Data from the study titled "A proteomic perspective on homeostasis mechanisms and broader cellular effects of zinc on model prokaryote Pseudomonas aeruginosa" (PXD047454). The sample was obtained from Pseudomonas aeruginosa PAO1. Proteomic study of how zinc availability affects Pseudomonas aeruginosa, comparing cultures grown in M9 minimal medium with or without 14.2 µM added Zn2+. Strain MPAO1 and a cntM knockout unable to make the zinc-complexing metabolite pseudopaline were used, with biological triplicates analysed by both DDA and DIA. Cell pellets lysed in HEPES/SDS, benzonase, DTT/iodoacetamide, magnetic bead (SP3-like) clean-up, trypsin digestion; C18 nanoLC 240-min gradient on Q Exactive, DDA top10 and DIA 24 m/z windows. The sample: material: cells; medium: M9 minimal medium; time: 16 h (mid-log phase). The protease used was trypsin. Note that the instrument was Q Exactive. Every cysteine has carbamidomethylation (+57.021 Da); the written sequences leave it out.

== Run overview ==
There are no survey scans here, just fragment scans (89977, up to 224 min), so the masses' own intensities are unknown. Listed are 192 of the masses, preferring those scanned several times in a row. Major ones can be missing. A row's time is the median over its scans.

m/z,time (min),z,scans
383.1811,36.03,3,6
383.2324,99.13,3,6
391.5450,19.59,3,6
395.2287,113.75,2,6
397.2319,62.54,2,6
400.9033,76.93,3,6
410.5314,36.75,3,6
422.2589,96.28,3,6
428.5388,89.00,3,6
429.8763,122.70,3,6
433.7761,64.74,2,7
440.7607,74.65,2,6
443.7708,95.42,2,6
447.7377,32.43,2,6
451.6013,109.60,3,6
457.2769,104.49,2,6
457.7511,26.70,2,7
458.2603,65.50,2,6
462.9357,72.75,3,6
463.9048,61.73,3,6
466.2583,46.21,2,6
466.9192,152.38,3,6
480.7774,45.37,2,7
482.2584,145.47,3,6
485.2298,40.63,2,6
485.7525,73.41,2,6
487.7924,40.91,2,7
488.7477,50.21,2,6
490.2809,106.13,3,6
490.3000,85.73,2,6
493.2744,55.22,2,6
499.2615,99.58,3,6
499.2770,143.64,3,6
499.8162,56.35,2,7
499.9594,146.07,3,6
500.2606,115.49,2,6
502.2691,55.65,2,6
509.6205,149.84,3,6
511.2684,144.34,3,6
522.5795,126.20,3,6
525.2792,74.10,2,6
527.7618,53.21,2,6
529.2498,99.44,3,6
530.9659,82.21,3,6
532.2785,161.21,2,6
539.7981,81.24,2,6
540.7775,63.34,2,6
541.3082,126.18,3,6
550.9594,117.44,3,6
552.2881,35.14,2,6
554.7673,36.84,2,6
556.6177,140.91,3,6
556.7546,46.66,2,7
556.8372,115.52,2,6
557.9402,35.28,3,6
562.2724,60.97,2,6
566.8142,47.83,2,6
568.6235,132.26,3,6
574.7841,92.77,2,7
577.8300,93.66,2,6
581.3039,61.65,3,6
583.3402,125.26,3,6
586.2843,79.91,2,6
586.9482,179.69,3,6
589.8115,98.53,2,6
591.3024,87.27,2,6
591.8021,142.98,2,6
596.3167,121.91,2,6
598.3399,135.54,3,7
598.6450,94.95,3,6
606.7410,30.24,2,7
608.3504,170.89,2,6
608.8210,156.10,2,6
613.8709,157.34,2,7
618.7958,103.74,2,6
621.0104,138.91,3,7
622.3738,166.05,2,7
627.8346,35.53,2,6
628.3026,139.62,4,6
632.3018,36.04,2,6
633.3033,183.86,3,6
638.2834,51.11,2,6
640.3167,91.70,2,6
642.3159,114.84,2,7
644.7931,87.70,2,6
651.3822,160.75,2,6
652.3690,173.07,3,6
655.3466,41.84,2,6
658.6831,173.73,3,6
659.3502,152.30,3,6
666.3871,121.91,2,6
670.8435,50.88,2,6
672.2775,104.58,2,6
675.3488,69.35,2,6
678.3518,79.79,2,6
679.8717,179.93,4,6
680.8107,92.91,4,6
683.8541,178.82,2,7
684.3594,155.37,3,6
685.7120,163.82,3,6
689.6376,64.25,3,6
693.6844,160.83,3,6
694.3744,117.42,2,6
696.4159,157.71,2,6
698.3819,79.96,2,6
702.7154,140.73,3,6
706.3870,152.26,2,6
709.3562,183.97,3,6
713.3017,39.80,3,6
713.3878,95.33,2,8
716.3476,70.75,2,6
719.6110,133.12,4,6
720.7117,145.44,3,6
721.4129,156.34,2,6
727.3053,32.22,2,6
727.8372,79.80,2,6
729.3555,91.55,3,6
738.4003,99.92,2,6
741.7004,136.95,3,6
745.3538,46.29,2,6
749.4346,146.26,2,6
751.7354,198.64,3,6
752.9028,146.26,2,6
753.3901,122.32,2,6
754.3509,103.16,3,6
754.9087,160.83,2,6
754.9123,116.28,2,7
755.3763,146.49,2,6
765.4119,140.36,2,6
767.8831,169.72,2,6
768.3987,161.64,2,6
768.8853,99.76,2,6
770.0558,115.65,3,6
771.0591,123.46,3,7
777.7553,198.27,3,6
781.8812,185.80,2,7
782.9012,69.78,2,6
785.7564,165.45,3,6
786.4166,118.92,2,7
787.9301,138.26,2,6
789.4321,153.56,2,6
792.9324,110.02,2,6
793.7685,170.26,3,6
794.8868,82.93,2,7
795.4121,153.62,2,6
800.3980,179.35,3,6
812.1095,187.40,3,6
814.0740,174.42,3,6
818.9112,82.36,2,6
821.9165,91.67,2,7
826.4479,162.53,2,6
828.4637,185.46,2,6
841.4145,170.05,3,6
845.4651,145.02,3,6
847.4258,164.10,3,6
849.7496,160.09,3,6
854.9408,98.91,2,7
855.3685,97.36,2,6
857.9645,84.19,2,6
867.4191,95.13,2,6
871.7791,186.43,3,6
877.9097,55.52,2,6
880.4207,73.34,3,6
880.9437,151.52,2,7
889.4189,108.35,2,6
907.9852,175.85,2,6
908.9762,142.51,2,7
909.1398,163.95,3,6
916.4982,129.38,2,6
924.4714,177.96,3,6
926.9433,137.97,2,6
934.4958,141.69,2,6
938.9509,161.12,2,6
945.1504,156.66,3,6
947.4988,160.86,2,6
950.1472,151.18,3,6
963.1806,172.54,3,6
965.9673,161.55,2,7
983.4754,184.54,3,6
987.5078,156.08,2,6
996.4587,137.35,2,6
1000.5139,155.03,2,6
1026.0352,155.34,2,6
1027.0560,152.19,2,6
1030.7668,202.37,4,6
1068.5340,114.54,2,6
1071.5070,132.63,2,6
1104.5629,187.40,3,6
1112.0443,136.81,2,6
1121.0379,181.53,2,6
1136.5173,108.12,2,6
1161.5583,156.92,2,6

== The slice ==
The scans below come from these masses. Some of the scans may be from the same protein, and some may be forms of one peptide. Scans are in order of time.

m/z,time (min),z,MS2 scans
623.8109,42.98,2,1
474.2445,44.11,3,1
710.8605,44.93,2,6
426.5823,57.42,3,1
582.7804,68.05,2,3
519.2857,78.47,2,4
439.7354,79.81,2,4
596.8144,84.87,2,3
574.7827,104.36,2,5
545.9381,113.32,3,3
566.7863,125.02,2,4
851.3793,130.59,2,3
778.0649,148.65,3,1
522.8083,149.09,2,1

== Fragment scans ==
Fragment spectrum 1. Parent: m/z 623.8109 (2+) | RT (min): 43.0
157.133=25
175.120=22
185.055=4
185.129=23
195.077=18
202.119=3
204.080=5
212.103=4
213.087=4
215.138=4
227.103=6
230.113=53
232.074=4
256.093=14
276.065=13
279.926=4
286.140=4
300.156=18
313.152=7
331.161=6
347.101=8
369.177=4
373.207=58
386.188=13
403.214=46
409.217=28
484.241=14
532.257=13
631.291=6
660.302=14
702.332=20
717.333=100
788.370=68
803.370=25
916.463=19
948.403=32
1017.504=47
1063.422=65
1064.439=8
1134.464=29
Best candidate: TQTLTAEEPEK [99%]
Source protein: Chromosome partitioning protein ParA (PA4686, Q9HVA9)
Fragment assignments: 202.119 [a2+] | 212.103 [b2-H2O+] | 213.087 [b2-NH3+] | 230.113 [b2+] | 313.152 [b3-H2O+] | 331.161 [b3+] | 373.207 [y3+] | 484.241 [y4-H2O+] | 631.291 [y5+] | 702.332 [y6+] | 803.370 [y7+] | 916.463 [y8+] | 1017.504 [y9+]
Likely also present: LADCAGQEPMR/2 at m/z 624.28, with 175.120 [y1+] | 185.129 [b2+] | 300.156 [b3+] | 403.214 [y3+] | 532.257 [y4+] | 717.333 [y6+] | 788.370 [y7+] | 948.403 [y8+] | 1063.422 [y9+] | 1134.464 [y10+]

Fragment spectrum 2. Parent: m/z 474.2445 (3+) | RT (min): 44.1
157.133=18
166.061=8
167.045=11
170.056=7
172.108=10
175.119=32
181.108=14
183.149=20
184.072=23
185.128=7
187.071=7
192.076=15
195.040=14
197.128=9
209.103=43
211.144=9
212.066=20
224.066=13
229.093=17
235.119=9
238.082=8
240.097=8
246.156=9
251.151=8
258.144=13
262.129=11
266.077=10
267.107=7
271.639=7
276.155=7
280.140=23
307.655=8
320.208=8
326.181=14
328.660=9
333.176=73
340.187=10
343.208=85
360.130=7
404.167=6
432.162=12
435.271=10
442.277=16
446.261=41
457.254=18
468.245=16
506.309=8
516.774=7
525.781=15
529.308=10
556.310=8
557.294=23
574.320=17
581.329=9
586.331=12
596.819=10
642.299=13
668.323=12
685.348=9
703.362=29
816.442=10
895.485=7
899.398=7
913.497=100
Best candidate: NNAAHPIEQIGEK [99%]
Source protein: Ketol-acid reductoisomerase (NADP(+)) (ilvC, Q9HVA2)
Fragment assignments: 181.108 [int. AH-CO] | 183.149 [int. PI-CO] | 187.071 [int. GE] | 209.103 [int. AH] | 211.144 [int. PI] | 212.066 [b2-NH3+] | 229.093 [b2+] | 235.119 [int. HP] | 258.144 [y2-H2O+] | 276.155 [y2+] | 280.140 [int. AAH] | 333.176 [y3+] | 340.187 [int. PIE] | 446.261 [y4+] | 457.254 [y8++] | 468.245 [precursor-H2O+++] | 516.774 [y9-H2O++] | 525.781 [y9++] | 556.310 [y5-H2O+] | 557.294 [y5-NH3+] | 574.320 [y5+] | 581.329 [int. PIEQI] | 596.819 [y11++] | 685.348 [y6-H2O+] | 703.362 [y6+] | 816.442 [y7+] | 895.485 [y8-H2O+] | 913.497 [y8+]

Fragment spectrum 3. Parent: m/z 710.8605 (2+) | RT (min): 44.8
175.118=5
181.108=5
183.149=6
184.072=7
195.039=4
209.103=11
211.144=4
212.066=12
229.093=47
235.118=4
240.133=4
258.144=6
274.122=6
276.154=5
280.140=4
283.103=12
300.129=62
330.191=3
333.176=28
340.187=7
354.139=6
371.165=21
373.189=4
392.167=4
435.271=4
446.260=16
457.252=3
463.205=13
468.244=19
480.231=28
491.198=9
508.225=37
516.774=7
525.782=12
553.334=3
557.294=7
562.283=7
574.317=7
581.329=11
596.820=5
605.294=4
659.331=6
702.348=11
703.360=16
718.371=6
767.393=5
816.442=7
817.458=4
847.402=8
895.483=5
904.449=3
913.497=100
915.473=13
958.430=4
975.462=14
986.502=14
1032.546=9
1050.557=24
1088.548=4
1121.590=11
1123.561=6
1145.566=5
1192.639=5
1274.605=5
Same neutral mass as scan 2, in a different charge state. The peaks in common include that scan's y4+, y5+, y6+, y7+, y8+, y8++, y9++ and y11++.
Best candidate: NNAAHPIEQIGEK [99%]
Source protein: Ketol-acid reductoisomerase (NADP(+)) (ilvC, Q9HVA2)
Fragment assignments: 181.108 [int. AH-CO] | 183.149 [int. PI-CO] | 209.103 [int. AH] | 211.144 [int. PI] | 212.066 [b2-NH3+] | 229.093 [b2+] | 235.118 [int. HP] | 258.144 [y2-H2O+] | 276.154 [y2+] | 280.140 [int. AAH] | 283.103 [b3-NH3+] | 300.129 [b3+] | 333.176 [y3+] | 340.187 [int. PIE] | 354.139 [b4-NH3+] | 371.165 [b4+] | 446.260 [y4+] | 457.252 [y8++] | 468.244 [int. PIEQ] | 480.231 [a5+] | 491.198 [b5-NH3+] | 508.225 [b5+] | 516.774 [y9-H2O++] | 525.782 [y9++] | 557.294 [y5-NH3+] | 574.317 [y5+] | 581.329 [int. PIEQI] | 596.820 [y11++] | 702.348 [precursor-NH3++] | 703.360 [y6+] | 816.442 [y7+] | 847.402 [b8+] | 895.483 [y8-H2O+] | 913.497 [y8+] | 958.430 [b9-NH3+] | 975.462 [b9+] | 1032.546 [y9-H2O+] | 1050.557 [y9+] | 1088.548 [b10+] | 1121.590 [y10+] | 1145.566 [b11+] | 1192.639 [y11+] | 1274.605 [b12+]

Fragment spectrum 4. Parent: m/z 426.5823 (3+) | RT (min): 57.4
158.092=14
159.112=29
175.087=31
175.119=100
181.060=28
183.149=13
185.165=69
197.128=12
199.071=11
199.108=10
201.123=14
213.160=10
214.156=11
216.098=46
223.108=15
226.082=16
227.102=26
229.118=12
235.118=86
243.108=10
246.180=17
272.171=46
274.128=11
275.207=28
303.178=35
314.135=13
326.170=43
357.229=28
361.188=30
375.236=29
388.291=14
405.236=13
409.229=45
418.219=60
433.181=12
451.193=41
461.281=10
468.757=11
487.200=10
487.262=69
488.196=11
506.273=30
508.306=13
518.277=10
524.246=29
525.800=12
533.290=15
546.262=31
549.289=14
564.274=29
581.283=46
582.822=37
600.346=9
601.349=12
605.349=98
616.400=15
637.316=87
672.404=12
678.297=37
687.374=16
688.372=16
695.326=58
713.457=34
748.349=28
Best candidate: LVAANHNQLGLK [75%]; alternatively HPSEIPEVIKK at M+1 [10%]
Different peptides fit this precursor.
Source protein: Chromosome partitioning protein ParA (PA4686, Q9HVA9), if the peptide is right
Fragment assignments under the best match: 159.112 [y3++] | 185.165 [a2+] | 213.160 [b2+] | 405.236 [y7++] | 533.290 [y10++] | 582.822 [y11++] | 672.404 [y6+]

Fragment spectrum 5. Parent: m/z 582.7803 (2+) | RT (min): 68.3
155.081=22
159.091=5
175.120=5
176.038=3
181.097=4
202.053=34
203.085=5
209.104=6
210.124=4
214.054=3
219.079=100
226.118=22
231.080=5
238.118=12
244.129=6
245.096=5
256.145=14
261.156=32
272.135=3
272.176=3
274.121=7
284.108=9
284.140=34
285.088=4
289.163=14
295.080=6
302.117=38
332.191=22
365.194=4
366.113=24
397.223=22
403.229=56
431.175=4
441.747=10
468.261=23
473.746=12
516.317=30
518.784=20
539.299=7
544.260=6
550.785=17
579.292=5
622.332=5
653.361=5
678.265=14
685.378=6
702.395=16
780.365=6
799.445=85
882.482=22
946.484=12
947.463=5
Best candidate: AM(ox)M(ox)PWIAANK [99%]
Source protein: Ketol-acid reductoisomerase (NADP(+)) (ilvC, Q9HVA2)
Fragment assignments: 155.081 [b2-CH4SO+] | 159.091 [imm(W)] | 219.079 [b2+] | 244.129 [y2-NH3+] | 245.096 [int. M(ox)P] | 256.145 [int. PW-CO] | 261.156 [y2+] | 284.140 [int. PW] | 295.080 [int. M(ox)M(ox)] | 302.117 [b3-CH4SO+] | 332.191 [y3+] | 366.113 [b3+] | 397.223 [int. PWI] | 403.229 [y4+] | 431.175 [int. M(ox)PW] | 441.747 [y8-CH4SO++] | 468.261 [int. PWIA] | 473.746 [y8++] | 516.317 [y5+] | 539.299 [int. PWIAA] | 544.260 [int. M(ox)PWI] | 550.785 [precursor-CH4SO++] | 685.378 [y6-NH3+] | 702.395 [y6+] | 799.445 [y7+] | 882.482 [y8-CH4SO+] | 946.484 [y8+]

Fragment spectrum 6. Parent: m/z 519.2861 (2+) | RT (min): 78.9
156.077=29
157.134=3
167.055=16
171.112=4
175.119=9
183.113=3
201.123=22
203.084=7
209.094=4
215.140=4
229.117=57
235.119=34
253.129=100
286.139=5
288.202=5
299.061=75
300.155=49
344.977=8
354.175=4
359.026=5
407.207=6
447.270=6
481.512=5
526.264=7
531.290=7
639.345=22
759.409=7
Best candidate: unknown

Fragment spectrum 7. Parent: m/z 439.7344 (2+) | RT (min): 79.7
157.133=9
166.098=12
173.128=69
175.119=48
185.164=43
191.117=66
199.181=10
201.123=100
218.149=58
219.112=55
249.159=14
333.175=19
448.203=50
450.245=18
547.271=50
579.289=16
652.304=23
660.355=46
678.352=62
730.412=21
Best candidate: FALVDDAK [99%]
Source protein: Chromosome partitioning protein ParA (PA4686, Q9HVA9)
Fragment assignments: 191.117 [a2+] | 201.123 [y2-NH3+] | 218.149 [y2+] | 219.112 [b2+] | 333.175 [y3+] | 448.203 [y4+] | 547.271 [y5+] | 660.355 [y6+]

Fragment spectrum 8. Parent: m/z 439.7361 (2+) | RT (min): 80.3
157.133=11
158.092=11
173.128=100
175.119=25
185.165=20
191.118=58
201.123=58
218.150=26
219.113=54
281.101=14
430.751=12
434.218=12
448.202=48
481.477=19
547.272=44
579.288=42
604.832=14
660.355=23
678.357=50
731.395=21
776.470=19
The same precursor as scan 7. The peaks in common include that scan's b2+, y2+, y4+, y5+ and y6+.
Best candidate: FALVDDAK [99%]
Source protein: Chromosome partitioning protein ParA (PA4686, Q9HVA9)
Fragment assignments: 191.118 [a2+] | 201.123 [y2-NH3+] | 218.150 [y2+] | 219.113 [b2+] | 448.202 [y4+] | 547.272 [y5+] | 660.355 [y6+] | 731.395 [y7+]

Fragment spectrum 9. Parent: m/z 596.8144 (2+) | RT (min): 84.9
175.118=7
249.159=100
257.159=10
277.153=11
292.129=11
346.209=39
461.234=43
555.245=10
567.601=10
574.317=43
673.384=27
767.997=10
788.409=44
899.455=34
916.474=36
Best candidate: LYQDVLDAQK [99%]
Source protein: Chromosome partitioning protein ParA (PA4686, Q9HVA9)
Fragment assignments: 249.159 [a2+] | 257.159 [y2-H2O+] | 277.153 [b2+] | 292.129 [int. YQ] | 346.209 [y3+] | 461.234 [y4+] | 574.317 [y5+] | 673.384 [y6+] | 788.409 [y7+] | 899.455 [y8-NH3+] | 916.474 [y8+]

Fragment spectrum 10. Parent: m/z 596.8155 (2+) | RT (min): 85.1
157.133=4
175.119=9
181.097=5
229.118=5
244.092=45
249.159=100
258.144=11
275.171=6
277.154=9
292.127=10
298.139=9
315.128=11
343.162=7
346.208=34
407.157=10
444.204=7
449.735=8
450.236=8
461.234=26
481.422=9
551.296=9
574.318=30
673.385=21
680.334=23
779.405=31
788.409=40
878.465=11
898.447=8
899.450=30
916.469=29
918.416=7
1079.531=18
The same precursor as scan 9 and at about the same time. The peaks in common include that scan's b2+, y3+, y4+, y5+, y6+, y7+ and y8+.
Best candidate: LYQDVLDAQK [99%]
Source protein: Chromosome partitioning protein ParA (PA4686, Q9HVA9)
Fragment assignments: 229.118 [int. LD] | 249.159 [a2+] | 258.144 [y2-NH3+] | 275.171 [y2+] | 277.154 [b2+] | 292.127 [int. YQ] | 343.162 [int. QDV] | 346.208 [y3+] | 407.157 [int. YQD] | 444.204 [y4-NH3+] | 449.735 [y8-H2O++] | 450.236 [y8-H2O++ 13C] | 461.234 [y4+] | 574.318 [y5+] | 673.385 [y6+] | 788.409 [y7+] | 899.450 [y8-NH3+] | 916.469 [y8+] | 1079.531 [y9+]
Likely also present: GDAAVVEFTQR/2 at m/z 596.80, with 175.119 [y1+] | 244.092 [b3+] | 315.128 [b4+] | 680.334 [y5+] | 779.405 [y6+] | 878.465 [y7+]

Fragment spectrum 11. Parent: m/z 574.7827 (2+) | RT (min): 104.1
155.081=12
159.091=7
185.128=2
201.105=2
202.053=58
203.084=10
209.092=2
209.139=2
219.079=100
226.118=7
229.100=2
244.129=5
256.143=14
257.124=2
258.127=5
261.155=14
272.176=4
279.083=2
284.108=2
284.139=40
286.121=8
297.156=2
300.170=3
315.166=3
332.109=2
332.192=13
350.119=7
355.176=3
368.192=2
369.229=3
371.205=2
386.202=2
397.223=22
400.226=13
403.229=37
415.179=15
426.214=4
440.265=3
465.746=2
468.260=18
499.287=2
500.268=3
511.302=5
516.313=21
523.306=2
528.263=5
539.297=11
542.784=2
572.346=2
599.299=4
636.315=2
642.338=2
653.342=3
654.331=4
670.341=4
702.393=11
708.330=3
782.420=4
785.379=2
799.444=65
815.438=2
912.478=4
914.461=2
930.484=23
Relative to scan 5, this peptide measures about 16.00 Da lighter. The peaks in common include that scan's b2+, y2+, y3+, y4+, y5+, y6+ and y7+. Moved by the same mass, divided by the ion's charge: scan 5's b3+ to 350.119, y8+ to 930.484, y8++ to 465.746.
Best candidate: AM(ox)MPWIAANK [99%]
Source protein: Ketol-acid reductoisomerase (NADP(+)) (ilvC, Q9HVA2)
Fragment assignments: 155.081 [b2-CH4SO+] | 159.091 [imm(W)] | 185.128 [int. IA] | 201.105 [int. MP-CO] | 219.079 [b2+] | 229.100 [int. MP] | 244.129 [y2-NH3+] | 256.143 [int. PW-CO] | 257.124 [int. AAN] | 261.155 [y2+] | 272.176 [int. WI-CO] | 279.083 [int. M(ox)M] | 284.139 [int. PW] | 286.121 [b3-CH4SO+] | 300.170 [int. WI] | 315.166 [y3-NH3+] | 332.109 [b3-H2O+] | 332.192 [y3+] | 350.119 [b3+] | 371.205 [int. WIA] | 386.202 [y4-NH3+] | 397.223 [int. PWI] | 400.226 [y7++] | 403.229 [y4+] | 415.179 [int. MPW] | 465.746 [y8++] | 468.260 [int. PWIA] | 499.287 [y5-NH3+] | 516.313 [y5+] | 528.263 [int. MPWI] | 539.297 [int. PWIAA] | 542.784 [precursor-CH4SO++] | 653.342 [int. PWIAAN] | 702.393 [y6+] | 782.420 [y7-NH3+] | 799.444 [y7+] | 930.484 [y8+]

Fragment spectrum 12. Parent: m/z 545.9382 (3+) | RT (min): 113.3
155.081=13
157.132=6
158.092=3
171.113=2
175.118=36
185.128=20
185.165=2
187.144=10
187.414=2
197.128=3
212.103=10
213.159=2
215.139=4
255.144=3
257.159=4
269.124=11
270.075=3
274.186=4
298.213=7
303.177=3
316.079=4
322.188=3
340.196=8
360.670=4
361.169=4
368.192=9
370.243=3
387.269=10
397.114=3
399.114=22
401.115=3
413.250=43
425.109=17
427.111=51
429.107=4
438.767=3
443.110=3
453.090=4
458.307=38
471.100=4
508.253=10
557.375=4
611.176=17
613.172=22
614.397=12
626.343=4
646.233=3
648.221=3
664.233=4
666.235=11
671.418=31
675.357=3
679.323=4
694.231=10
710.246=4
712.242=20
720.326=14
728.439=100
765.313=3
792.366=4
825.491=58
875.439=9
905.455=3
Best candidate: unassigned

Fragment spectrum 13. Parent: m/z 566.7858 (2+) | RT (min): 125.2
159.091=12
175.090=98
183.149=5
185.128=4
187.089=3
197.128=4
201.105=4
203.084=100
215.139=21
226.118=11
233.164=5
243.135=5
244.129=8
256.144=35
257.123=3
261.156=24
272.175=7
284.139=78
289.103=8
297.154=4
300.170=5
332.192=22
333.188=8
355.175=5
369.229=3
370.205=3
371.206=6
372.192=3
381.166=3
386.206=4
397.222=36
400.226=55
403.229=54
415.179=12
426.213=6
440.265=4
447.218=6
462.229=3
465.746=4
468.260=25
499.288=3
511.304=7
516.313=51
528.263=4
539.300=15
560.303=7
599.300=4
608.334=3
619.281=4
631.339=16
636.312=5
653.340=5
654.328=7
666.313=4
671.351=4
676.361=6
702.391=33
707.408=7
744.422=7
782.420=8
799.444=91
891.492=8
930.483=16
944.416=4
Against scan 11, this peptide measures about 15.99 Da lighter. Recurring here: scan 11's y3+, y4+, y5+, y6+, y7+, y7++, y8+ and y8++. Shifted by that mass: that scan's b2+ to 203.084.
Best candidate: AMMPWIAANK [99%]
Source protein: Ketol-acid reductoisomerase (NADP(+)) (ilvC, Q9HVA2)
Fragment assignments: 159.091 [imm(W)] | 175.090 [a2+] | 185.128 [int. IA] | 203.084 [b2+] | 244.129 [y2-NH3+] | 256.144 [int. PW-CO] | 257.123 [int. AAN] | 261.156 [y2+] | 272.175 [int. WI-CO] | 284.139 [int. PW] | 300.170 [int. WI] | 332.192 [y3+] | 370.205 [int. IAAN] | 371.206 [int. WIA] | 386.206 [y4-NH3+] | 397.222 [int. PWI] | 400.226 [y7++] | 403.229 [y4+] | 415.179 [int. MPW] | 465.746 [y8++] | 468.260 [int. PWIA] | 499.288 [y5-NH3+] | 516.313 [y5+] | 528.263 [int. MPWI] | 539.300 [int. PWIAA] | 653.340 [int. PWIAAN] | 702.391 [y6+] | 782.420 [y7-NH3+] | 799.444 [y7+] | 930.483 [y8+]

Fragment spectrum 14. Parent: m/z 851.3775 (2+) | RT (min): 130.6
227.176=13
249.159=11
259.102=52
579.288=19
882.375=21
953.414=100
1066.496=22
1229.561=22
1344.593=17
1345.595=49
Best candidate: SGNVDYIAACEEAFR [90%]
Source protein: Chromosome partitioning protein ParA (PA4686, Q9HVA9)
Fragment assignments: 259.102 [b3+] | 882.375 [y7+] | 953.414 [y8+] | 1066.496 [y9+] | 1229.561 [y10+] | 1344.593 [y11+]

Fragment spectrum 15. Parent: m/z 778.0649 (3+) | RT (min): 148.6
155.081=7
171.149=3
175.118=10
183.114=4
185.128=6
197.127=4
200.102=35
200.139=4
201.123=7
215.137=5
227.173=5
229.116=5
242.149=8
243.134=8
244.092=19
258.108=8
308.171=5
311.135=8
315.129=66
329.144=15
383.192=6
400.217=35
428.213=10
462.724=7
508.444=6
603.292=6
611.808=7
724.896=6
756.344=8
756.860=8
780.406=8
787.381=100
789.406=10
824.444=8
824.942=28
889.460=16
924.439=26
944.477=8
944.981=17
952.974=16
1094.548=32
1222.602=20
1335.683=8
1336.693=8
Best candidate: AGADIQEAQLLQGLHPGSAGWGR [99%]
Source protein: Oxidoreductase (PA5149, Q9HU35)
Fragment assignments: 155.081 [int. PG] | 175.118 [y1+] | 200.102 [b3+] | 201.123 [int. DI-CO] | 227.173 [int. LL] | 229.116 [int. DI] | 242.149 [int. IQ] | 244.092 [int. GAD] | 258.108 [int. QE] | 308.171 [int. GLH] | 311.135 [int. QEA-H2O] | 315.129 [b4+] | 329.144 [int. QEA] | 400.217 [a5+] | 428.213 [b5+] | 462.724 [y9++] | 603.292 [y12-NH3++] | 611.808 [y12++] | 724.896 [y14++] | 756.344 [b8+] | 780.406 [y15-NH3++] | 787.381 [y8+] | 824.444 [y16++] | 924.439 [y9+] | 944.477 [y18-NH3++] | 944.981 [y18-NH3++ 13C] | 1094.548 [y11+] | 1222.602 [y12+] | 1335.683 [y13+] | 1336.693 [y13+ 13C]

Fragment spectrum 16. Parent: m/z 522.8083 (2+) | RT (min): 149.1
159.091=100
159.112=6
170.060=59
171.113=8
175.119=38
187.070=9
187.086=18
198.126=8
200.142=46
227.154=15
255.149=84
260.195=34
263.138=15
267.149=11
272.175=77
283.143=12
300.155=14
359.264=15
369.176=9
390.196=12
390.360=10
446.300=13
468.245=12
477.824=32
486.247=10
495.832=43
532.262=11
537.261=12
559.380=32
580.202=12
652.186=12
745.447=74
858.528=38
Best candidate: WLGELSVLK [99%]
Source protein: Chromosome partitioning protein ParA (PA4686, Q9HVA9)
Fragment assignments: 159.091 [imm(W)] | 171.113 [int. LG] | 187.070 [int. GE] | 260.195 [y2+] | 272.175 [a2+] | 300.155 [int. LGE] | 359.264 [y3+] | 446.300 [y4+] | 559.380 [y5+] | 745.447 [y7+] | 858.528 [y8+]

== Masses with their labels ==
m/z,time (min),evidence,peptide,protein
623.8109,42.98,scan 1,TQTLTAEEPEK,Chromosome partitioning protein ParA (Q9HVA9)
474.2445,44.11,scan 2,NNAAHPIEQIGEK,ilvC
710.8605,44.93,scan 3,NNAAHPIEQIGEK,ilvC
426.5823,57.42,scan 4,LVAANHNQLGLK (uncertain),"Chromosome partitioning protein ParA (Q9HVA9), if the peptide is right"
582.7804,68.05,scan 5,AM(ox)M(ox)PWIAANK,ilvC
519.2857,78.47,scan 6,unlabelled,-
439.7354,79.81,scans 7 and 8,FALVDDAK,Chromosome partitioning protein ParA (Q9HVA9)
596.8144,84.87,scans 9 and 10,LYQDVLDAQK,Chromosome partitioning protein ParA (Q9HVA9)
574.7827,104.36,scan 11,AM(ox)MPWIAANK,ilvC
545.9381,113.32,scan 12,unlabelled,-
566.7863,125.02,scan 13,AMMPWIAANK,ilvC
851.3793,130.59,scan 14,SGNVDYIAACEEAFR,Chromosome partitioning protein ParA (Q9HVA9)
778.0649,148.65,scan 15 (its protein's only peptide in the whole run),AGADIQEAQLLQGLHPGSAGWGR,Oxidoreductase (Q9HU35) (rests on one peptide)
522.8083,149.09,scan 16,WLGELSVLK,Chromosome partitioning protein ParA (Q9HVA9)

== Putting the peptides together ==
- Scans 1, 7, 8, 9, 10, 14 and 16: 5 peptides of Chromosome partitioning protein ParA (PA4686, Q9HVA9). These scans cover residues 214-228, 327-335, 338-345, 519-528 and 536-546 of its 948 residues. Scan 4 may belong here too.
- Scans 2, 3, 5, 11 and 13: 2 peptides of Ketol-acid reductoisomerase (NADP(+)) (ilvC, Q9HVA2). These scans cover residues 307-319 and 322-331 of its 338 residues.